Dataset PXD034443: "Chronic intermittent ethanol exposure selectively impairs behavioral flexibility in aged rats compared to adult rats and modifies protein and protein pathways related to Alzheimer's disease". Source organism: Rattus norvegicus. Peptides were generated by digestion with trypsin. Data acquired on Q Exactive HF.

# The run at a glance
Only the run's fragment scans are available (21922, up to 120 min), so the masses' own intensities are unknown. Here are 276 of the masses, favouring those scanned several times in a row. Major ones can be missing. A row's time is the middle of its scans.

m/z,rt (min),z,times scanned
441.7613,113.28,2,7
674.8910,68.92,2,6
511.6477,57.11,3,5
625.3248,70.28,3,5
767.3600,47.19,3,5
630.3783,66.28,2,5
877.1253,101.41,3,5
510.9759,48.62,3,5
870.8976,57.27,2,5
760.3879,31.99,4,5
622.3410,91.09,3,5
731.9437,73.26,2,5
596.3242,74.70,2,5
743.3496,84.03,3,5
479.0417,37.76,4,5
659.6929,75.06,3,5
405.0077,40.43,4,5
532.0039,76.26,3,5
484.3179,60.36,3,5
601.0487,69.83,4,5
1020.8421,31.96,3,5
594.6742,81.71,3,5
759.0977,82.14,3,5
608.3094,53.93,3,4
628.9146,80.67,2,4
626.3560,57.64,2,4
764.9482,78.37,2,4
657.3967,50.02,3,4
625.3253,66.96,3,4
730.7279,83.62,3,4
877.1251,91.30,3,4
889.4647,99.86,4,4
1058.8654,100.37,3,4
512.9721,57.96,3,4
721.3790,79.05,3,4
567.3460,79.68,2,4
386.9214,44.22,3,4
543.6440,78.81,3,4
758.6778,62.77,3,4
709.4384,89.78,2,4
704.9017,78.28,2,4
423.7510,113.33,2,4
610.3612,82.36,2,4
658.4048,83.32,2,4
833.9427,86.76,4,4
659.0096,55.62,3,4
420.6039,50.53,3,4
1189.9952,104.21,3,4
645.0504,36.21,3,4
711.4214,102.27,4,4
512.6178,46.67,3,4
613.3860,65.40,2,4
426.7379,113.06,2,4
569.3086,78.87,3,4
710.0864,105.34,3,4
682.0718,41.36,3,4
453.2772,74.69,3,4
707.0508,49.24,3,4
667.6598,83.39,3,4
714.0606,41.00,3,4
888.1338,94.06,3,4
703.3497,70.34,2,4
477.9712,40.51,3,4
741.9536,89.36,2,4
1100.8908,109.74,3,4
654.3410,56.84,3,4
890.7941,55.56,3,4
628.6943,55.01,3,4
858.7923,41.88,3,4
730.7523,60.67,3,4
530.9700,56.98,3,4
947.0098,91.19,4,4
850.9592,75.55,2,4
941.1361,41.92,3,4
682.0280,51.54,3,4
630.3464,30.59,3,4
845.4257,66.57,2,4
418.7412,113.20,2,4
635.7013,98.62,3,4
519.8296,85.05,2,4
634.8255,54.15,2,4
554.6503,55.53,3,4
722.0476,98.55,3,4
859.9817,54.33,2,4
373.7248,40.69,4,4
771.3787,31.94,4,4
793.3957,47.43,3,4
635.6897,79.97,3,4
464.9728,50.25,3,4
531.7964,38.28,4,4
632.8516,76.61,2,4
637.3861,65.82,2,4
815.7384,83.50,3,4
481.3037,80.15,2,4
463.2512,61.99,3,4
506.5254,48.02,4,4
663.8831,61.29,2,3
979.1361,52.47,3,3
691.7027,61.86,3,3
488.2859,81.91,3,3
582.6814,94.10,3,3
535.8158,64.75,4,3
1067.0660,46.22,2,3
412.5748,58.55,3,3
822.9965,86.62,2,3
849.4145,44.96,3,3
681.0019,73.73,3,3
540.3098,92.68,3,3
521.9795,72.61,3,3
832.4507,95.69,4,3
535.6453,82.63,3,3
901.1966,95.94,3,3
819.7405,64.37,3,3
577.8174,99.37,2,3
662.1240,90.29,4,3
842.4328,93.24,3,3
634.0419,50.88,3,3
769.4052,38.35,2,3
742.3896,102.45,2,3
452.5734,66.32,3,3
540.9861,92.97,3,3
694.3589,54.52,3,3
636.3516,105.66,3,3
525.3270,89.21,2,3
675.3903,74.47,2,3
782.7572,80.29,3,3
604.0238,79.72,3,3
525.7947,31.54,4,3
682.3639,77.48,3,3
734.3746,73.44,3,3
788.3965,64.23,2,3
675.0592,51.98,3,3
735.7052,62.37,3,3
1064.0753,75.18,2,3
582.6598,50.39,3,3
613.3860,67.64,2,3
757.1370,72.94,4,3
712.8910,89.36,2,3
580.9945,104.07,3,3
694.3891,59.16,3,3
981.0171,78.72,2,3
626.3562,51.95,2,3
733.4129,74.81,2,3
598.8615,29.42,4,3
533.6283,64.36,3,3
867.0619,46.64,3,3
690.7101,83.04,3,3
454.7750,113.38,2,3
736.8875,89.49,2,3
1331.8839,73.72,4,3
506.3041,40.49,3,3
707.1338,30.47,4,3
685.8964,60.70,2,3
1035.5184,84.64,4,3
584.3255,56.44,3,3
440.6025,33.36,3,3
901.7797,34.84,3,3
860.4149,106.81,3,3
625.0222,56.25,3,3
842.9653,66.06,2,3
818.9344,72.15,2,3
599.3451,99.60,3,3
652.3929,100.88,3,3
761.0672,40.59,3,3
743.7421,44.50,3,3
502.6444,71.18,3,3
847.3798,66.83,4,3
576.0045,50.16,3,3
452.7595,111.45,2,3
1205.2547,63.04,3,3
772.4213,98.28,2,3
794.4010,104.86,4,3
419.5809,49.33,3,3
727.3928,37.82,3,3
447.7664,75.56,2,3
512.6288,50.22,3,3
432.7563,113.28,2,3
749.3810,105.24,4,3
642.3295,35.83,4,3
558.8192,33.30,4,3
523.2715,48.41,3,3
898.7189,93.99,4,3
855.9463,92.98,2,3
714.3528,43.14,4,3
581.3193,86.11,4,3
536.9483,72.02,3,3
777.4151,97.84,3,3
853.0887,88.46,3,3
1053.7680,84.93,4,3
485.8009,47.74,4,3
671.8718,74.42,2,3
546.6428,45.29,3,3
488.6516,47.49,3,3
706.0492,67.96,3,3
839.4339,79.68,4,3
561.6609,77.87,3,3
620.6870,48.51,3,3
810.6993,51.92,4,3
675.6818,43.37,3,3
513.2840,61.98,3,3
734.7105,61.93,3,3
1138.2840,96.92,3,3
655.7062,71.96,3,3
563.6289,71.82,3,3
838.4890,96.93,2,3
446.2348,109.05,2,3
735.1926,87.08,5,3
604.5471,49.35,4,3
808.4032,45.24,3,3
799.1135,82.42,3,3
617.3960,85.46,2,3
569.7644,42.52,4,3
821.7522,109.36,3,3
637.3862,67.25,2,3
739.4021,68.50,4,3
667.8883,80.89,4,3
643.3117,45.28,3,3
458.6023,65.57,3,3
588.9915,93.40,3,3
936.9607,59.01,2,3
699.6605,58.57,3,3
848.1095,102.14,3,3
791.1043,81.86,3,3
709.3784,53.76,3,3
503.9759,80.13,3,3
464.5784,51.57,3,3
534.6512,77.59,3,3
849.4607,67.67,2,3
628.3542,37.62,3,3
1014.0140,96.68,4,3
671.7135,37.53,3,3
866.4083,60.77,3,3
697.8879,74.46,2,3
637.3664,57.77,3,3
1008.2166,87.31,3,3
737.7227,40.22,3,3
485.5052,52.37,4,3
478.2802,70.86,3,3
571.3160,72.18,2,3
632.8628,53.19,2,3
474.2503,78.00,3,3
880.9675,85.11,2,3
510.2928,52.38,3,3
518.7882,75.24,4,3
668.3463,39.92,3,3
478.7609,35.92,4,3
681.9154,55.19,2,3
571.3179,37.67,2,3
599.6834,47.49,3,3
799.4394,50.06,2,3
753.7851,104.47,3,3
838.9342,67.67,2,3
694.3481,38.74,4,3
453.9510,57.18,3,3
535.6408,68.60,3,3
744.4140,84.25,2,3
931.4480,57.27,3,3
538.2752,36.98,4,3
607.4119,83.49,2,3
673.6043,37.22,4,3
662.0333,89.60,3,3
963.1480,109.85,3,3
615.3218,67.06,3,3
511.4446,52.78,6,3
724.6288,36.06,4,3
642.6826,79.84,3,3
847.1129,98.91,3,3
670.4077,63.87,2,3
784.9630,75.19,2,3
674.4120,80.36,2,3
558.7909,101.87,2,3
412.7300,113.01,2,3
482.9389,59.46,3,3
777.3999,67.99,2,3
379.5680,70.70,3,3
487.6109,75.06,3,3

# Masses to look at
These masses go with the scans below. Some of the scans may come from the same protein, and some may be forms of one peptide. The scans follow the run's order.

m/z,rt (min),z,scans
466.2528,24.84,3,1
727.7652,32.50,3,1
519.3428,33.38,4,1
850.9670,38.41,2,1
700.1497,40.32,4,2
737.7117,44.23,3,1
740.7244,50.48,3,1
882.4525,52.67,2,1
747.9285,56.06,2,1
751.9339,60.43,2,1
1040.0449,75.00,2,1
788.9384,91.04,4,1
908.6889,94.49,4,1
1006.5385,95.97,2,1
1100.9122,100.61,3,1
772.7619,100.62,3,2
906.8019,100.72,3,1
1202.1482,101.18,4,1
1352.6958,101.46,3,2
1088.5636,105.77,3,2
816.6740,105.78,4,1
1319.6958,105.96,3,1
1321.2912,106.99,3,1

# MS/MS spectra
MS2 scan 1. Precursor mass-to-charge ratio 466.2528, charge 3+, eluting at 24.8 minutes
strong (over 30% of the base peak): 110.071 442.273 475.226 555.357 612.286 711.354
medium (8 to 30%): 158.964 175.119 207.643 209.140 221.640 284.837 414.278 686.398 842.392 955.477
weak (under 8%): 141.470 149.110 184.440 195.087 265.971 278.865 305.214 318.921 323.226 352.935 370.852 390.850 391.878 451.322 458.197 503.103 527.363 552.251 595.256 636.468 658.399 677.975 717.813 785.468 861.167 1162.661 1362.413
Peak assignments: 175.119 = y1, 475.226 = y4, 612.286 = y5, 711.354 = y6, 842.392 = y7, 955.477 = y8, 442.273 = b1, 221.640 = b1++, 555.357 = b2, 686.398 = b3, 785.468 = b4, 458.197 = y4-NH3, 595.256 = y5-NH3, 414.278 = a1, 527.363 = a2, 658.399 = a3, 195.087 = internal HG, 110.071 = immonium H, 305.214 = cleaved tag
Putative peptide: (tmtpro)-HLMVHGNER (0.99)
From: Clathrin coat assembly protein AP180 (Snap91, Q05140)

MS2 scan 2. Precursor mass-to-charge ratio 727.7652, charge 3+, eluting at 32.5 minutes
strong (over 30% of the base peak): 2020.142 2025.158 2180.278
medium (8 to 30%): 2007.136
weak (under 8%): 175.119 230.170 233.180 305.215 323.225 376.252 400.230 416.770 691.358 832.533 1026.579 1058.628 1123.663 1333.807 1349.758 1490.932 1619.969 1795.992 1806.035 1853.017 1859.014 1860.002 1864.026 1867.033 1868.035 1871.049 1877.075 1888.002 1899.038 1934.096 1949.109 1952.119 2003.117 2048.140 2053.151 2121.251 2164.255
Peak assignments: 175.119 = y1, 400.230 = y3, 832.533 = y4, 416.770 = y4++, 1058.628 = y6, 1490.932 = y7, 1619.969 = y8, 1806.035 = y10, 376.252 = b1, 691.358 = b4, 1123.663 = b5, 1349.758 = b7, 305.215 = cleaved tag
Putative peptide: (tmtpro)-AGEEK(tmtpro)PEK(tmtpro)PQR (0.90)
From: PEST proteolytic signal-containing nuclear protein (Pcnp, A6IQQ1)

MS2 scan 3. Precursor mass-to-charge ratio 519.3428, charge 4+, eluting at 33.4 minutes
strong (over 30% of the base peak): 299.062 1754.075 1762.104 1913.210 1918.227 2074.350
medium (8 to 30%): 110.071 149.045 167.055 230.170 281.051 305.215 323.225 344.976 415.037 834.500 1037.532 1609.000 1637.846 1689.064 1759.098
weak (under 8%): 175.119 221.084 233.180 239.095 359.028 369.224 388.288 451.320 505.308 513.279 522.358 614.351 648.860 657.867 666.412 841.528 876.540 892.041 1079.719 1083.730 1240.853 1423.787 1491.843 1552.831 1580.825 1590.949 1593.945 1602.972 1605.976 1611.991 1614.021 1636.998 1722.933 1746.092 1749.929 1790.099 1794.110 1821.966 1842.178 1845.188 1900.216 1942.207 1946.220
Peak assignments: 451.320 = y1, 522.358 = y2, 666.412 = y4, 369.224 = y5++, 834.500 = y6, 1240.853 = b3, 2074.350 = precursor, 305.215 = cleaved tag
Putative peptide: (tmtpro)-AK(tmtpro)K(tmtpro)PAGSAK(tmtpro) (0.90)
From: a variant or close relative of Histone H1.4 (H1-4, P15865)

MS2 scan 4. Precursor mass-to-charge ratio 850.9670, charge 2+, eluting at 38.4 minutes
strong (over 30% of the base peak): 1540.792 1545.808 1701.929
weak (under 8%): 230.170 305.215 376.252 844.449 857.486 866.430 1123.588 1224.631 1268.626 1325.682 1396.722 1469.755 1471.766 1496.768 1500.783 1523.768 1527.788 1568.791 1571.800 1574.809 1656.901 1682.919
Peak assignments: 1123.588 = y7, 1224.631 = y8, 1325.682 = y9, 376.252 = b1, 866.430 = b5, 305.215 = cleaved tag
Putative peptide: (tmtpro)-ATTHEVMGPK(tmtpro) plus a sodium ion in place of a proton (+21.982 Da), site not determined (0.40)
From: Clathrin coat assembly protein AP180 (Snap91, Q05140), if the peptide is right

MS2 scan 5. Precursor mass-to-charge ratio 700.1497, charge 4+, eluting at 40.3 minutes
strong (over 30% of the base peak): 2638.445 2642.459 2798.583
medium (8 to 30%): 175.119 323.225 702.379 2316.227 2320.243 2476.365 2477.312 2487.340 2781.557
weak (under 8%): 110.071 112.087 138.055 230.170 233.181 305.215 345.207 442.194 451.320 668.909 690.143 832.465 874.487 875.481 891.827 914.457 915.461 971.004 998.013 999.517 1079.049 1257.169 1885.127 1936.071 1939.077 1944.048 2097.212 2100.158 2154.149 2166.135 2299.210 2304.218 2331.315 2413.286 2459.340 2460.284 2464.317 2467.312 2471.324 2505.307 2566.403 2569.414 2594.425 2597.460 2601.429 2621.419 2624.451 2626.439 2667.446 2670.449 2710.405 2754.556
Peak assignments: no assignments
Putative peptide: no reliable match

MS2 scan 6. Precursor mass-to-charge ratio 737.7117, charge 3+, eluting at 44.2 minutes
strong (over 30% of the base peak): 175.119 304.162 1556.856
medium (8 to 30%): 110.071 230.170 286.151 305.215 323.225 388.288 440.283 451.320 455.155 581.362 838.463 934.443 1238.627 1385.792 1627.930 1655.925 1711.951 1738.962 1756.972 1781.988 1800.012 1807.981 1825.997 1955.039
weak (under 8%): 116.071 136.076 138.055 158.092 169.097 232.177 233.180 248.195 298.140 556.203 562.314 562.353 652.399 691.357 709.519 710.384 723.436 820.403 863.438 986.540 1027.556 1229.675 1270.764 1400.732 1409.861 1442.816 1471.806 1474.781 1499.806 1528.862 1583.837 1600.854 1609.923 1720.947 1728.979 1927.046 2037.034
Peak assignments: 175.119 = y1, 304.162 = y2, 455.155 = y3, 556.203 = y4, 581.362 = b2, 652.399 = b3, 723.436 = b4, 838.463 = b5, 1270.764 = b6, 1385.792 = b7, 1442.816 = b8, 1556.856 = b9, 1655.925 = b10, 1756.972 = b11, 158.092 = y1-NH3, 286.151 = y2-H2O, 1738.962 = b11-H2O, 440.283 = a1, 1528.862 = a9, 1627.930 = a10, 1728.979 = a11, 136.076 = immonium Y, 305.215 = cleaved tag
Putative peptide: (tmtpro)-YLAADK(tmtpro)DGNVTC(triox)ER (0.90)
From: Fascin (Fscn1, P85845)

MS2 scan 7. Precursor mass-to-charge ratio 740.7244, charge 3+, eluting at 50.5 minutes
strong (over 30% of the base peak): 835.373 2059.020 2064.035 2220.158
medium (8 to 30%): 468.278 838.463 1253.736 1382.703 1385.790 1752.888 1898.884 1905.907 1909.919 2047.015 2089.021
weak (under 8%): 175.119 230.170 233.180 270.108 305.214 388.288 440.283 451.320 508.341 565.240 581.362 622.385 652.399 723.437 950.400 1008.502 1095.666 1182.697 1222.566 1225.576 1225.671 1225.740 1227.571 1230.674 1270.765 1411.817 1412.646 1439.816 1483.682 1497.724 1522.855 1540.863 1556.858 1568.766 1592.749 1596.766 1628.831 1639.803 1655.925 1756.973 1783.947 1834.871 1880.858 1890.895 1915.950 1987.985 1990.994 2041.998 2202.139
Against scan 6, this peptide measures about 9.04 Da heavier. Shared peaks include scan 6's b4, b5, b6, b7, b9, b10, b11 and y1. Moved by the same mass: scan 6's y4 to 565.240.
Peak assignments: 175.119 = y1, 565.240 = y4, 835.373 = y7, 950.400 = y8, 1382.703 = y9, 1497.724 = y10, 1568.766 = y11, 1639.803 = y12, 1752.888 = y13, 468.278 = b1, 581.362 = b2, 652.399 = b3, 723.437 = b4, 838.463 = b5, 1270.765 = b6, 1385.790 = b7, 1556.858 = b9, 1655.925 = b10, 1756.973 = b11, 1253.736 = b6-NH3, 440.283 = a1, 2220.158 = precursor, 305.214 = cleaved tag
Putative peptide: (tmtpro)-YLAADK(tmtpro)DGNVTC(cam)ER (0.99)
From: Fascin (Fscn1, P85845)

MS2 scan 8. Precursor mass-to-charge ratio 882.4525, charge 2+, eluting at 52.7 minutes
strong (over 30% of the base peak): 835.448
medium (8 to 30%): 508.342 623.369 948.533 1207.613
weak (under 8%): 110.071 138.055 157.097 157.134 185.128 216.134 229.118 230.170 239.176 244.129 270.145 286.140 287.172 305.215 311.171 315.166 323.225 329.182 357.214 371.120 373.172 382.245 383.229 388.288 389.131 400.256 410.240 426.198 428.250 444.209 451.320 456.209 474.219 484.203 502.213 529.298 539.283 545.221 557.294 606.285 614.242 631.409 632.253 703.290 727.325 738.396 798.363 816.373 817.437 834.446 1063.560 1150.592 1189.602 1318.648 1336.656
Peak assignments: 451.320 = y1, 508.342 = y2, 623.369 = y3, 738.396 = y4, 835.448 = y5, 948.533 = y6, 1063.560 = y7, 1150.592 = y8, 1207.613 = y9, 1336.656 = y10, 185.128 = b2, 329.182 = b4, 428.250 = b5, 557.294 = b6, 816.373 = b9, 817.437 = y5-H2O, 1189.602 = y9-H2O, 1318.648 = y10-H2O, 311.171 = b4-H2O, 410.240 = b5-H2O, 539.283 = b6-H2O, 798.363 = b9-H2O, 157.134 = a2, 400.256 = a5, 529.298 = a6, 157.097 = internal GV, 229.118 = internal VE, 244.129 = internal SGV, 286.140 = internal GVE, 315.166 = internal ASGV, 373.172 = internal SGVE, 389.131 = internal EGSD, 305.215 = cleaved tag
Putative peptide: LASGVEGSDIPDDGK(tmtpro) (0.99)
From: Serine/threonine-protein kinase OSR1 (Oxsr1, A0A8I5ZNK2)

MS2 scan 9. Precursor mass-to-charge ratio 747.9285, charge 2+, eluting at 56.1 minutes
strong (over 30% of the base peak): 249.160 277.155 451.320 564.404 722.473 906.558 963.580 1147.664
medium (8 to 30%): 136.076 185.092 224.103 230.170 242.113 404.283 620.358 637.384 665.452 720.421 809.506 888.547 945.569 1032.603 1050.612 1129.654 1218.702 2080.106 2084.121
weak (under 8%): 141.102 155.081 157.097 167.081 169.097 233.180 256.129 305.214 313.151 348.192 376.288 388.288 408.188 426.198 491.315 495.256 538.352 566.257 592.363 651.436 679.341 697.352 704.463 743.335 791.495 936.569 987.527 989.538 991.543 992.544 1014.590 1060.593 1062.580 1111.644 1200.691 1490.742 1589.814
Peak assignments: 451.320 = y1, 564.404 = y2, 665.452 = y3, 722.473 = y4, 809.506 = y5, 906.558 = y6, 963.580 = y7, 1050.612 = y8, 1147.664 = y9, 1218.702 = y10, 277.155 = b2, 348.192 = b3, 704.463 = y4-H2O, 791.495 = y5-H2O, 888.547 = y6-H2O, 945.569 = y7-H2O, 1032.603 = y8-H2O, 1129.654 = y9-H2O, 1200.691 = y10-H2O, 249.160 = a2, 141.102 = internal AP-CO, 155.081 = internal GP, 157.097 = internal PS-CO, 167.081 = internal PS-H2O, 169.097 = internal AP, 185.092 = internal PS, 224.103 = internal PSG-H2O, 242.113 = internal PSG, 256.129 = internal APS, 313.151 = internal APSG, 426.198 = internal PSGPS, 136.076 = immonium Y, 305.214 = cleaved tag
Putative peptide: YLAPSGPSGTLK(tmtpro) (0.99)
From: Fascin (Fscn1, P85845)

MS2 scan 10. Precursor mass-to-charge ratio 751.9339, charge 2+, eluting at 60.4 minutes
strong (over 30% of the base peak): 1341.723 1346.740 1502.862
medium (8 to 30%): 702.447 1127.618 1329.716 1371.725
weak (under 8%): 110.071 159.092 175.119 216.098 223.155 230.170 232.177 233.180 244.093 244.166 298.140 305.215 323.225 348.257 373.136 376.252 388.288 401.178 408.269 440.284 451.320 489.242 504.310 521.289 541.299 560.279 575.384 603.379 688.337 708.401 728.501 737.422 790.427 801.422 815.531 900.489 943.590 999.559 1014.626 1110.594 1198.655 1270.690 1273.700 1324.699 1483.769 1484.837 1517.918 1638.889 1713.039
Peak assignments: 175.119 = y1, 489.242 = y4, 560.279 = y5, 688.337 = y6, 801.422 = y7, 900.489 = y8, 999.559 = y9, 1127.618 = y10, 376.252 = b1, 504.310 = b2, 603.379 = b3, 702.447 = b4, 815.531 = b5, 943.590 = b6, 1014.626 = b7, 401.178 = y3-NH3, 1110.594 = y10-NH3, 348.257 = a1, 575.384 = a3, 1502.862 = precursor, 305.215 = cleaved tag
Putative peptide: (tmtpro)-AQVVLQAANER (0.99)
From: Fascin (Fscn1, P85845)

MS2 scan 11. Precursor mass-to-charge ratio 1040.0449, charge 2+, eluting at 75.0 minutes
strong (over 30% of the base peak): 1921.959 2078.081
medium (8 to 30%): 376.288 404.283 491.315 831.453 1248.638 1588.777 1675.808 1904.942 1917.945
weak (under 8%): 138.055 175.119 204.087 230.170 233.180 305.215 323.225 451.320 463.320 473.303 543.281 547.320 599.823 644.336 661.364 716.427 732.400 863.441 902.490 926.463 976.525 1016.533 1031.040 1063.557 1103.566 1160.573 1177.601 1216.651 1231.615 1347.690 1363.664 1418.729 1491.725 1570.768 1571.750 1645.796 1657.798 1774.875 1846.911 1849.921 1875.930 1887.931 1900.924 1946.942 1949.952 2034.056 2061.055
Peak assignments: 175.119 = y1, 547.320 = y5, 661.364 = y6, 732.400 = y7, 863.441 = y8, 976.525 = y9, 1063.557 = y10, 1177.601 = y11, 1248.638 = y12, 1363.664 = y13, 1491.725 = y14, 1588.777 = y15, 1675.808 = y16, 404.283 = b1, 491.315 = b2, 716.427 = b4, 831.453 = b5, 902.490 = b6, 1016.533 = b7, 1103.566 = b8, 1216.651 = b9, 1347.690 = b10, 1418.729 = b11, 644.336 = y6-NH3, 1160.573 = y11-NH3, 1231.615 = y12-NH3, 1570.768 = y15-H2O, 1657.798 = y16-H2O, 473.303 = b2-H2O, 1887.931 = b16-NH3, 376.288 = a1, 463.320 = a2, 1031.040 = precursor-H2O++, 305.215 = cleaved tag
Putative peptide: (tmtpro)-VSPQDANSLMANGTLTR (0.99)
From: Catenin delta 1 (Ctnnd1, A0ABK0LIE1)

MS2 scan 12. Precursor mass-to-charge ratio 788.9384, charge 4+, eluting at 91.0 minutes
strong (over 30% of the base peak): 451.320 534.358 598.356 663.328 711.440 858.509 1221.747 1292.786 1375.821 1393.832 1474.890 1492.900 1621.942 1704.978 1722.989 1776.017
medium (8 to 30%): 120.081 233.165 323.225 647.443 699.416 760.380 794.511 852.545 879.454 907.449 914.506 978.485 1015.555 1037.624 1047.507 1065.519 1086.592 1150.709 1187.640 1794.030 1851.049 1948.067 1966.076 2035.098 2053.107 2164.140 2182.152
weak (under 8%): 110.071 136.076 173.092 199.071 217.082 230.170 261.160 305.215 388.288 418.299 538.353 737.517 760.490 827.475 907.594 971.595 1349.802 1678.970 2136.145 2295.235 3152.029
Peak assignments: 451.320 = y1, 598.356 = y2, 711.440 = y3, 858.509 = y4, 971.595 = y5, 737.517 = b1, 852.545 = b2, 1037.624 = b4, 1150.709 = b5, 1221.747 = b6, 1292.786 = b7, 1393.832 = b8, 1492.900 = b9, 1621.942 = b10, 1722.989 = b11, 1794.030 = b12, 1851.049 = b13, 1966.076 = b14, 2053.107 = b15, 2182.152 = b16, 2295.235 = b17, 534.358 = y2-CH4SO, 647.443 = y3-CH4SO, 794.511 = y4-CH4SO, 907.594 = y5-CH4SO, 1375.821 = b8-H2O, 1474.890 = b9-H2O, 1704.978 = b11-H2O, 1776.017 = b12-H2O, 1948.067 = b14-H2O, 2035.098 = b15-H2O, 2164.140 = b16-H2O, 173.092 = internal AT, 199.071 = internal SE-H2O, 217.082 = internal SE, 233.165 = internal LF-CO, 261.160 = internal LF, 120.081 = immonium F, 305.215 = cleaved tag
Putative peptide: (tmtpro)-K(tmtpro)N(deam)GQLAATVETAGDSELFLM(ox)K(tmtpro) (0.99)
From: Fascin (Fscn1, P85845)

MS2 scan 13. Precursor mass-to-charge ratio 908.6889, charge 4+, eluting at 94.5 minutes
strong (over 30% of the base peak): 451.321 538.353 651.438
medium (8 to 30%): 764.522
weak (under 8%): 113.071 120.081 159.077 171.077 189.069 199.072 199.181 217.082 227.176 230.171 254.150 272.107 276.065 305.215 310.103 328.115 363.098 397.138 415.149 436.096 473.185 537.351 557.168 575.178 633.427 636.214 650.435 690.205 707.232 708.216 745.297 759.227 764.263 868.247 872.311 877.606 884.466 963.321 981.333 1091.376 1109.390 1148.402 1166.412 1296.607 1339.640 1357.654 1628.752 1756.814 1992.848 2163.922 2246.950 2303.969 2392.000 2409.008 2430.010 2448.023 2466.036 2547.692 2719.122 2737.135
Peak assignments: 451.321 = y1, 538.353 = y2, 651.438 = y3, 764.522 = y4, 877.606 = y5, 217.082 = b2, 708.216 = b6, 868.247 = b7, 981.333 = b8, 1109.390 = b9, 1166.412 = b10, 1992.848 = b17, 2163.922 = b20, 2409.008 = b23, 2466.036 = b24, 633.427 = y3-H2O, 199.072 = b2-H2O, 328.115 = b3-H2O, 415.149 = b4-H2O, 575.178 = b5-H2O, 690.205 = b6-H2O, 963.321 = b8-H2O, 1091.376 = b9-H2O, 1148.402 = b10-H2O, 2246.950 = b21-H2O, 2303.969 = b22-H2O, 2392.000 = b23-NH3, 2448.023 = b24-H2O, 2737.135 = b27-H2O, 159.077 = internal GT, 189.069 = internal GM, 199.181 = internal LL-CO, 227.176 = internal LL, 276.065 = internal C(cam)D, 363.098 = internal SC(cam)D, 436.096 = internal C(cam)DC(cam), 120.081 = immonium F, 305.215 = cleaved tag
Putative peptide: ESESC(cam)DC(cam)LQGFQLTHSLGGGTGSGMGTLLISK(tmtpro) (0.90)
From: Tubulin beta-2A chain (Tubb2a, P85108) (or a close relative)

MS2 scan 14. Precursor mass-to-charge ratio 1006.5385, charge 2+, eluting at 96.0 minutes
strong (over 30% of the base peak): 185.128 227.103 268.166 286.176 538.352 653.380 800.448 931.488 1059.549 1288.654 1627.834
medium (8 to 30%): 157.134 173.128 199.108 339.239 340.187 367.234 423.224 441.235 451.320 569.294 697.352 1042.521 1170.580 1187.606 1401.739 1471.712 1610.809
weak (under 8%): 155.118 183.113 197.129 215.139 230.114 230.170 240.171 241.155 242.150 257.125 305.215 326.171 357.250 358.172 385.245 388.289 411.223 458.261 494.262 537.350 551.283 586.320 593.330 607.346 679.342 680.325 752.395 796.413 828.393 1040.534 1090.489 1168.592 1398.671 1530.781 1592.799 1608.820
Peak assignments: 451.320 = y1, 538.352 = y2, 653.380 = y3, 800.448 = y4, 931.488 = y5, 1059.549 = y6, 1187.606 = y7, 1288.654 = y8, 1401.739 = y9, 1530.781 = y10, 1627.834 = y11, 185.128 = b2, 286.176 = b3, 385.245 = b4, 1042.521 = y6-NH3, 1170.580 = y7-NH3, 1610.809 = y11-NH3, 268.166 = b3-H2O, 367.234 = b4-H2O, 593.330 = b6-H2O, 157.134 = a2, 357.250 = a4, 197.129 = internal VP, 199.108 = internal PE-CO, 215.139 = internal LT, 227.103 = internal PE, 230.114 = internal TQ, 257.125 = internal QQ, 326.171 = internal VPE, 340.187 = internal PEL, 358.172 = internal TQQ, 441.235 = internal PELT, 569.294 = internal PELTQ, 697.352 = internal PELTQQ, 305.215 = cleaved tag
Putative peptide: ALTVPELTQQMFDSK(tmtpro) (0.99)
From: Tubulin beta-2A chain (Tubb2a, P85108) (or a close relative)

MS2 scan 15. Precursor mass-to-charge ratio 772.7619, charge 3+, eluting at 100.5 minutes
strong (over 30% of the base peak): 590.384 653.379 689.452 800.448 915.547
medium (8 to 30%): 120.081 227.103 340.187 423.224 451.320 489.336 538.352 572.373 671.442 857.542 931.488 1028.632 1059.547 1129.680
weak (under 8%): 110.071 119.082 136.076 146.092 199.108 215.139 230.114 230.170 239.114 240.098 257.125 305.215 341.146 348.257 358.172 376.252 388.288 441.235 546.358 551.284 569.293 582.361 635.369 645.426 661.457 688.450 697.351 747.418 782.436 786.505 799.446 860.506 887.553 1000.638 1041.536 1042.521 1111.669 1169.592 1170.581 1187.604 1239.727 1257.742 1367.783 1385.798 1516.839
Relative to scan 14, this peptide measures about 304.20 Da heavier. Shared peaks include that scan's y1, y2, y3, y4, y5, y6 and y7. Moved by the same mass: that scan's b2 to 489.336, b3 to 590.384, b4 to 689.452.
Peak assignments: 451.320 = y1, 538.352 = y2, 653.379 = y3, 800.448 = y4, 931.488 = y5, 1059.547 = y6, 1187.604 = y7, 376.252 = b1, 489.336 = b2, 590.384 = b3, 689.452 = b4, 786.505 = b5, 915.547 = b6, 1028.632 = b7, 1129.680 = b8, 1257.742 = b9, 1385.798 = b10, 1516.839 = b11, 635.369 = y3-H2O, 782.436 = y4-H2O, 1041.536 = y6-H2O, 1042.521 = y6-NH3, 1169.592 = y7-H2O, 1170.581 = y7-NH3, 572.373 = b3-H2O, 671.442 = b4-H2O, 1111.669 = b8-H2O, 1239.727 = b9-H2O, 1367.783 = b10-H2O, 348.257 = a1, 661.457 = a4, 887.553 = a6, 1000.638 = a7, 199.108 = internal PE-CO, 215.139 = internal LT, 227.103 = internal PE, 230.114 = internal TQ, 257.125 = internal QQ, 340.187 = internal PEL, 358.172 = internal TQQ, 441.235 = internal PELT, 569.293 = internal PELTQ, 697.351 = internal PELTQQ, 120.081 = immonium F, 305.215 = cleaved tag
Putative peptide: (tmtpro)-ALTVPELTQQMFDSK(tmtpro) (0.99)
From: Tubulin beta-2A chain (Tubb2a, P85108) (or a close relative)

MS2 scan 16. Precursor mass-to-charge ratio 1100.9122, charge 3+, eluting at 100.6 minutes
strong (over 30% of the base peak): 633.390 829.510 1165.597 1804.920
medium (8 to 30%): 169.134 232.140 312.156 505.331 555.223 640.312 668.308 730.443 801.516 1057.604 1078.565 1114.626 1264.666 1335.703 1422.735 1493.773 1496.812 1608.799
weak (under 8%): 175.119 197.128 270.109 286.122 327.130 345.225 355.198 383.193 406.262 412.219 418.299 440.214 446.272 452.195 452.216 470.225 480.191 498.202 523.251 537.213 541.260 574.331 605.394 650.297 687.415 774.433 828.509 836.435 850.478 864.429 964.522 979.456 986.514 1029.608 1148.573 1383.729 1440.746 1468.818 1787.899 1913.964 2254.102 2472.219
Peak assignments: 175.119 = y1, 232.140 = y2, 345.225 = y3, 446.272 = y4, 574.331 = y5, 687.415 = y6, 850.478 = y7, 964.522 = y8, 1078.565 = y9, 1165.597 = y10, 1264.666 = y11, 1335.703 = y12, 1422.735 = y13, 1493.773 = y14, 1608.799 = y15, 1804.920 = y17, 2472.219 = y24, 406.262 = b1, 505.331 = b2, 633.390 = b3, 730.443 = b4, 829.510 = b5, 1057.604 = b7, 1114.626 = b8, 1383.729 = b11, 1496.812 = b12, 1148.573 = y10-NH3, 1787.899 = y17-NH3, 605.394 = a3, 801.516 = a5, 1029.608 = a7, 1468.818 = a12, 169.134 = internal PV-CO, 197.128 = internal PV, 270.109 = internal GPD, 286.122 = internal PMG, 312.156 = internal PVD, 327.130 = internal GPDG, 383.193 = internal PDGL, 470.225 = internal PVDAS, 498.202 = internal PMGPD, 541.260 = internal PVDASA, 555.223 = internal PMGPDG
Putative peptide: (tmtpro)-TVQPVPMGPDGLPVDASAVSNNYIQTLGR (0.99)
From: Catenin delta 1 (Ctnnd1, A0ABK0LIE1)

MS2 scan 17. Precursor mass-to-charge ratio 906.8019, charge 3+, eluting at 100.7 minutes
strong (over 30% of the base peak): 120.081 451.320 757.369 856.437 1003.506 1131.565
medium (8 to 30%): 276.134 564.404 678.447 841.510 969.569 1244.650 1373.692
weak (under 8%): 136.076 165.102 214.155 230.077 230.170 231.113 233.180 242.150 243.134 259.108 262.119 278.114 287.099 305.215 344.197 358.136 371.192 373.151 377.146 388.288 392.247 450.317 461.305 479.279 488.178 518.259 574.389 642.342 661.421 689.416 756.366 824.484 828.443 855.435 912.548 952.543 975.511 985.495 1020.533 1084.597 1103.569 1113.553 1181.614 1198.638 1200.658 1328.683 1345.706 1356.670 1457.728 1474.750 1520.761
Peak assignments: 451.320 = y1, 564.404 = y2, 678.447 = y3, 841.510 = y4, 912.548 = y5, 969.569 = y6, 1084.597 = y7, 1198.638 = y8, 1345.706 = y9, 1474.750 = y10, 392.247 = b1, 479.279 = b2, 642.342 = b3, 757.369 = b4, 856.437 = b5, 1003.506 = b6, 1131.565 = b7, 1244.650 = b8, 1373.692 = b9, 1520.761 = b10, 661.421 = y3-NH3, 824.484 = y4-NH3, 952.543 = y6-NH3, 1181.614 = y8-NH3, 1328.683 = y9-NH3, 1457.728 = y10-NH3, 985.495 = b6-H2O, 1113.553 = b7-H2O, 1356.670 = b9-NH3, 828.443 = a5, 975.511 = a6, 1103.569 = a7, 214.155 = internal QL-CO, 230.077 = internal ND, 242.150 = internal QL, 243.134 = internal LE, 262.119 = internal FN, 276.134 = internal FQ, 278.114 = internal YN, 287.099 = internal NDG, 358.136 = internal NDGA, 371.192 = internal QLE, 377.146 = internal FND, 518.259 = internal FQLE, 120.081 = immonium F, 136.076 = immonium Y, 305.215 = cleaved tag
Putative peptide: (tmtpro)-SSYDVFQLEFNDGAYNIK(tmtpro) (0.99)
From: Fascin (Fscn1, P85845)

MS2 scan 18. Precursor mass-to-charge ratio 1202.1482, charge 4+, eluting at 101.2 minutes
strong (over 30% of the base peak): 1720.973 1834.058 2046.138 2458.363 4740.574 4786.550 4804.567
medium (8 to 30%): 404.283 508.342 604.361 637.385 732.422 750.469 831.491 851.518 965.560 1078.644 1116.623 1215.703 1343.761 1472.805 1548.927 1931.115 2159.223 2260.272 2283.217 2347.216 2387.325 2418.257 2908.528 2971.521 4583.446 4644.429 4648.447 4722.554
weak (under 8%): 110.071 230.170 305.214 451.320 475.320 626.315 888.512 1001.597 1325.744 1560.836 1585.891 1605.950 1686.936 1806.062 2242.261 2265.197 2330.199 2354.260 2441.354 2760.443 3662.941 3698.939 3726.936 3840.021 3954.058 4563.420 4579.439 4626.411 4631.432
Peak assignments: 451.320 = y1, 508.342 = y2, 637.385 = y3, 750.469 = y4, 851.518 = y5, 965.560 = y6, 1078.644 = y7, 1215.703 = y8, 1343.761 = y9, 1472.805 = y10, 1585.891 = y11, 1686.936 = y12, 2347.216 = y18, 2418.257 = y19, 2760.443 = y22, 404.283 = b1, 475.320 = b2, 604.361 = b3, 732.422 = b4, 831.491 = b5, 888.512 = b6, 1001.597 = b7, 1116.623 = b8, 1548.927 = b9, 1605.950 = b10, 1720.973 = b11, 1834.058 = b12, 1931.115 = b13, 2046.138 = b14, 2159.223 = b15, 2260.272 = b16, 1325.744 = y9-H2O, 2283.217 = y18-CH4SO, 2330.199 = y18-NH3, 2354.260 = y19-CH4SO, 2908.528 = y24-CH4SO, 2242.261 = b16-H2O, 2441.354 = b18-H2O, 1806.062 = a12, 626.315 = internal PDLTQA, 110.071 = immonium H, 305.214 = cleaved tag
Putative peptide: (tmtpro)-VAEQVGIDK(tmtpro)GDIPDLTQAPSSLM(ox)ETLEQHLNTLEGK(tmtpro) (0.99)
From: a variant or close relative of Clathrin coat assembly protein AP180 (Snap91, Q05140)

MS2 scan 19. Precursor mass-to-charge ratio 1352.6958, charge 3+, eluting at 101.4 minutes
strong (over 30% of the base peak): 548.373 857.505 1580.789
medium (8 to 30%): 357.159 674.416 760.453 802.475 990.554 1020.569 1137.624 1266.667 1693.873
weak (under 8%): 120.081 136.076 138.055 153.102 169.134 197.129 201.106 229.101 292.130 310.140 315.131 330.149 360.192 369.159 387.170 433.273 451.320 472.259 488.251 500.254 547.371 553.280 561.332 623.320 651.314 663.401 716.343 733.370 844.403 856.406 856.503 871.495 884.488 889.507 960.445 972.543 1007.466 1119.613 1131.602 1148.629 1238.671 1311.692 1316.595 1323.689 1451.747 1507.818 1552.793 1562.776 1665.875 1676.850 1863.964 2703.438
Peak assignments: 451.320 = y1, 548.373 = y2, 663.401 = y3, 760.453 = y4, 857.505 = y5, 1020.569 = y6, 1148.629 = y7, 1311.692 = y8, 1507.818 = y10, 1863.964 = y13, 433.273 = b1, 561.332 = b2, 674.416 = b3, 802.475 = b4, 889.507 = b5, 990.554 = b6, 1137.624 = b7, 1266.667 = b8, 1323.689 = b9, 1451.747 = b10, 1580.789 = b11, 1693.873 = b12, 1131.602 = y7-NH3, 871.495 = b5-H2O, 972.543 = b6-H2O, 1119.613 = b7-H2O, 1562.776 = b11-H2O, 1676.850 = b12-NH3, 1238.671 = a8, 1552.793 = a11, 1665.875 = a12, 169.134 = internal PV-CO, 197.129 = internal PV, 201.106 = internal PM-CO, 229.101 = internal PM, 292.130 = internal YQ, 310.140 = internal PPD, 315.131 = internal EGQ, 330.149 = internal PMT, 357.159 = internal PMQ, 360.192 = internal PVY, 387.170 = internal PMTG, 488.251 = internal QPVY, 500.254 = internal PMTGI, 553.280 = internal PMQPV, 651.314 = internal PVYQY, 716.343 = internal PMQPVY, 120.081 = immonium F, 136.076 = immonium Y
Putative peptide: (tmtpro)-QQLQSTFEGQEIPMTGIPMQPVYQYPPDPK(tmtpro) (0.99)
From: Proline rich membrane protein (Shisa4, A0MV40)

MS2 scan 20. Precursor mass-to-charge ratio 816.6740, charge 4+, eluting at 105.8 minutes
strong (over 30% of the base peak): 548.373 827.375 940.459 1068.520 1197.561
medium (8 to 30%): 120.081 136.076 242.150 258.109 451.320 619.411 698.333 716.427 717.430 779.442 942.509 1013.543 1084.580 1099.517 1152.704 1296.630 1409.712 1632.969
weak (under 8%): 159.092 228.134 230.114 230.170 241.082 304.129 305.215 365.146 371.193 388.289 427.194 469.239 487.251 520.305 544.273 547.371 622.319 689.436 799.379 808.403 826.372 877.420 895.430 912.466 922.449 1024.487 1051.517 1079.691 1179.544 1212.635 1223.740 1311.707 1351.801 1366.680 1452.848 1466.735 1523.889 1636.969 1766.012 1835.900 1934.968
Peak assignments: 451.320 = y1, 548.373 = y2, 619.411 = y3, 779.442 = y4, 942.509 = y5, 1013.543 = y6, 1084.580 = y7, 1212.635 = y8, 1311.707 = y9, 698.333 = b3, 827.375 = b4, 940.459 = b5, 1068.520 = b6, 1197.561 = b7, 1296.630 = b8, 1409.712 = b9, 1466.735 = b10, 922.449 = b5-H2O, 1179.544 = b7-H2O, 1835.900 = b15-H2O, 1934.968 = b16-H2O, 799.379 = a4, 912.466 = a5, 228.134 = internal VQ, 230.114 = internal GAT, 242.150 = internal LQ, 258.109 = internal QE, 371.193 = internal ELQ, 136.076 = immonium Y, 305.215 = cleaved tag
Putative peptide: (tmtpro)-DDYELQEVIGSGATAVVQAAYC(cam)APK(tmtpro) (0.99)
From: Serine/threonine-protein kinase OSR1 (Oxsr1, A0A8I5ZNK2)

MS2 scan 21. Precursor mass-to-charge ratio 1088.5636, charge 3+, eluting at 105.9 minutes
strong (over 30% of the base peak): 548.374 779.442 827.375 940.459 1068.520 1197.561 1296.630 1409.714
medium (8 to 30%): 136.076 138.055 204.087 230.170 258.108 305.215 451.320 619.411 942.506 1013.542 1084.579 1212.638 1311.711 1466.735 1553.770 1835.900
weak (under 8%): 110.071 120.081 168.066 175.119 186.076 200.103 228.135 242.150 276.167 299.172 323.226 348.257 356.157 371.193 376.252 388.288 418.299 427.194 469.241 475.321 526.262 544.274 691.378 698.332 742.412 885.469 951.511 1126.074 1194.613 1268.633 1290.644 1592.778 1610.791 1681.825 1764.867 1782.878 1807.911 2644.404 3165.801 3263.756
Same neutral mass as scan 20, in a different charge state and at about the same time. Shared peaks include that scan's y2, y3, y4, y5, y6, y7, y8 and y9.
Peak assignments: 451.320 = y1, 548.374 = y2, 619.411 = y3, 779.442 = y4, 942.506 = y5, 1013.542 = y6, 1084.579 = y7, 1212.638 = y8, 1311.711 = y9, 698.332 = b3, 827.375 = b4, 940.459 = b5, 1068.520 = b6, 1197.561 = b7, 1296.630 = b8, 1409.714 = b9, 1466.735 = b10, 1553.770 = b11, 1610.791 = b12, 1681.825 = b13, 1782.878 = b14, 1592.778 = b12-H2O, 1764.867 = b14-H2O, 1835.900 = b15-H2O, 1268.633 = a8, 200.103 = internal QA, 228.135 = internal VQ, 242.150 = internal LQ, 258.108 = internal QE, 299.172 = internal VQA, 371.193 = internal ELQ, 136.076 = immonium Y, 305.215 = cleaved tag
Putative peptide: (tmtpro)-DDYELQEVIGSGATAVVQAAYC(cam)APK(tmtpro) (0.99)
From: Serine/threonine-protein kinase OSR1 (Oxsr1, A0A8I5ZNK2)

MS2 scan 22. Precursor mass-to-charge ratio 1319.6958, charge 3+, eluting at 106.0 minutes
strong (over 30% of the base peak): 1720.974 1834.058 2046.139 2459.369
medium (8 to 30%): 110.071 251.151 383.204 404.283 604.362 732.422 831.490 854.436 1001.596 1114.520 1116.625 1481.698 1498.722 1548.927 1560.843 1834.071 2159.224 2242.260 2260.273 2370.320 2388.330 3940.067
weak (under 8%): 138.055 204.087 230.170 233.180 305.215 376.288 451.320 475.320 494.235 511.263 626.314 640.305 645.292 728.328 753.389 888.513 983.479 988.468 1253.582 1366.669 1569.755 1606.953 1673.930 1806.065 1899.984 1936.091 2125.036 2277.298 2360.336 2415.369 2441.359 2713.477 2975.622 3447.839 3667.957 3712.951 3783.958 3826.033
Against scan 18, this peptide measures about 848.50 Da lighter. Recurring here: scan 18's b7, b8, b9, b11, b12, b14, b15 and b16. Shifted by that mass: that scan's y18 to 1498.722 (y13 here), y19 to 1569.755 (y14 here).
Peak assignments: 383.204 = y3, 511.263 = y4, 640.305 = y5, 753.389 = y6, 854.436 = y7, 983.479 = y8, 1114.520 = y9, 1498.722 = y13, 1569.755 = y14, 404.283 = b1, 475.320 = b2, 604.362 = b3, 732.422 = b4, 831.490 = b5, 888.513 = b6, 1001.596 = b7, 1116.625 = b8, 1548.927 = b9, 1720.974 = b11, 1834.058 = b12, 2046.139 = b14, 2159.224 = b15, 2260.273 = b16, 2388.330 = b17, 2459.369 = b18, 494.235 = y4-NH3, 1481.698 = y13-NH3, 2242.260 = b16-H2O, 2370.320 = b17-H2O, 2441.359 = b18-H2O, 2713.477 = b21-NH3, 376.288 = a1, 1806.065 = a12, 2360.336 = a17, 251.151 = internal HL, 626.314 = internal PDLTQA, 645.292 = internal PSSLME, 110.071 = immonium H, 305.215 = cleaved tag
Putative peptide: (tmtpro)-VAEQVGIDK(tmtpro)GDIPDLTQAPSSLMETLEQHLN (0.99)
From: a variant or close relative of Clathrin coat assembly protein AP180 (Snap91, Q05140)

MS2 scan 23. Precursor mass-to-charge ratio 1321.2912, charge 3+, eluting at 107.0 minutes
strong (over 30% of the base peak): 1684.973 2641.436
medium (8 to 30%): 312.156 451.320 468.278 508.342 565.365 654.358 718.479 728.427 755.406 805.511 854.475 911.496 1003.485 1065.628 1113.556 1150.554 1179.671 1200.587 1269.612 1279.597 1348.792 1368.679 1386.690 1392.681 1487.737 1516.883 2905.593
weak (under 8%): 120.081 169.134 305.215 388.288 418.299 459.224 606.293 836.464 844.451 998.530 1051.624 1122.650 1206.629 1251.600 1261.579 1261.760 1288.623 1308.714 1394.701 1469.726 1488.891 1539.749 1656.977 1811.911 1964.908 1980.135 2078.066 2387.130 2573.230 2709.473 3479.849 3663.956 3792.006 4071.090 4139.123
Peak assignments: 451.320 = y1, 565.365 = y2, 728.427 = y3, 1003.485 = y5, 1150.554 = y6, 1279.597 = y7, 1392.681 = y8, 1539.749 = y9, 468.278 = b1, 654.358 = b2, 755.406 = b3, 854.475 = b4, 911.496 = b5, 998.530 = b6, 1113.556 = b7, 1200.587 = b8, 1386.690 = b10, 1487.737 = b11, 1964.908 = b16, 1261.579 = y7-H2O, 836.464 = b4-H2O, 1269.612 = b9-H2O, 1368.679 = b10-H2O, 1469.726 = b11-H2O, 312.156 = internal PVD, 459.224 = internal PVDF, 606.293 = internal PVDFF, 120.081 = immonium F, 305.215 = cleaved tag
Putative peptide: (tmtpro)-YWTVGSDSSVTSSSDTPVDFFLEFC(cam)DYNK(tmtpro) (0.99)
From: Fascin (Fscn1, P85845)

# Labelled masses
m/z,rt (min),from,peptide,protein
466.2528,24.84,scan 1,(tmtpro)-HLMVHGNER,Snap91
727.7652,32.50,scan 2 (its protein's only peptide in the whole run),(tmtpro)-AGEEK(tmtpro)PEK(tmtpro)PQR,Pcnp (rests on one peptide)
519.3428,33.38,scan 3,(tmtpro)-AK(tmtpro)K(tmtpro)PAGSAK(tmtpro),a variant or close relative of H1-4
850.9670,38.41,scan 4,"(tmtpro)-ATTHEVMGPK(tmtpro) and a sodium ion in place of a proton (+21.982 Da), position not fixed by the fragments (only a guess)","Snap91, if the peptide is right"
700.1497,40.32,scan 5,unassigned,-
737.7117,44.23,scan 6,(tmtpro)-YLAADK(tmtpro)DGNVTC(triox)ER,Fscn1
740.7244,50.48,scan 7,(tmtpro)-YLAADK(tmtpro)DGNVTC(cam)ER,Fscn1
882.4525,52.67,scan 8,LASGVEGSDIPDDGK(tmtpro),Oxsr1
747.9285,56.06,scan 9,YLAPSGPSGTLK(tmtpro),Fscn1
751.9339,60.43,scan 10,(tmtpro)-AQVVLQAANER,Fscn1
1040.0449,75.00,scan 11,(tmtpro)-VSPQDANSLMANGTLTR,Ctnnd1
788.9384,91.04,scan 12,(tmtpro)-K(tmtpro)N(deam)GQLAATVETAGDSELFLM(ox)K(tmtpro),Fscn1
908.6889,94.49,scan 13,ESESC(cam)DC(cam)LQGFQLTHSLGGGTGSGMGTLLISK(tmtpro),Tubb2a (or a close relative)
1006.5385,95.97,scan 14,ALTVPELTQQMFDSK(tmtpro),Tubb2a (or a close relative)
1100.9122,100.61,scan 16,(tmtpro)-TVQPVPMGPDGLPVDASAVSNNYIQTLGR,Ctnnd1
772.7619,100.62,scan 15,(tmtpro)-ALTVPELTQQMFDSK(tmtpro),Tubb2a (or a close relative)
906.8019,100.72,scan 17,(tmtpro)-SSYDVFQLEFNDGAYNIK(tmtpro),Fscn1
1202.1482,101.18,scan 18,(tmtpro)-VAEQVGIDK(tmtpro)GDIPDLTQAPSSLM(ox)ETLEQHLNTLEGK(tmtpro),a variant or close relative of Snap91
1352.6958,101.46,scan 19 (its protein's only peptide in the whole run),(tmtpro)-QQLQSTFEGQEIPMTGIPMQPVYQYPPDPK(tmtpro),Shisa4 (rests on one peptide)
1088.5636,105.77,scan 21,(tmtpro)-DDYELQEVIGSGATAVVQAAYC(cam)APK(tmtpro),Oxsr1
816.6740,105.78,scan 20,(tmtpro)-DDYELQEVIGSGATAVVQAAYC(cam)APK(tmtpro),Oxsr1
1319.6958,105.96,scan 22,(tmtpro)-VAEQVGIDK(tmtpro)GDIPDLTQAPSSLMETLEQHLN,a variant or close relative of Snap91
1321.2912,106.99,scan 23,(tmtpro)-YWTVGSDSSVTSSSDTPVDFFLEFC(cam)DYNK(tmtpro),Fscn1

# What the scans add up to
- Scans 1, 18 and 22: 3 peptides of Clathrin coat assembly protein AP180 (Snap91, Q05140) or of its close relatives. Scan 4 may belong here too.
- Scans 6, 7, 9, 10, 12, 17 and 23: 6 peptides of Fascin (Fscn1, P85845). These scans cover residues 69-82, 230-241, 261-271, 359-379, 409-426 and 432-460 of its 493 residues.
- Scans 8, 20 and 21: 2 peptides of Serine/threonine-protein kinase OSR1 (Oxsr1, A0A8I5ZNK2). These scans cover residues 15-39 and 504-518 of its 528 residues.
- Scans 11 and 16: 2 peptides of Catenin delta 1 (Ctnnd1, A0ABK0LIE1). These scans cover residues 46-62 and 152-180 of its 967 residues.
- Scans 13, 14 and 15: 2 peptides of Tubulin beta-2A chain (Tubb2a, P85108). These scans cover residues 123-154 and 283-297 of its 445 residues. Each could also come from a close relative.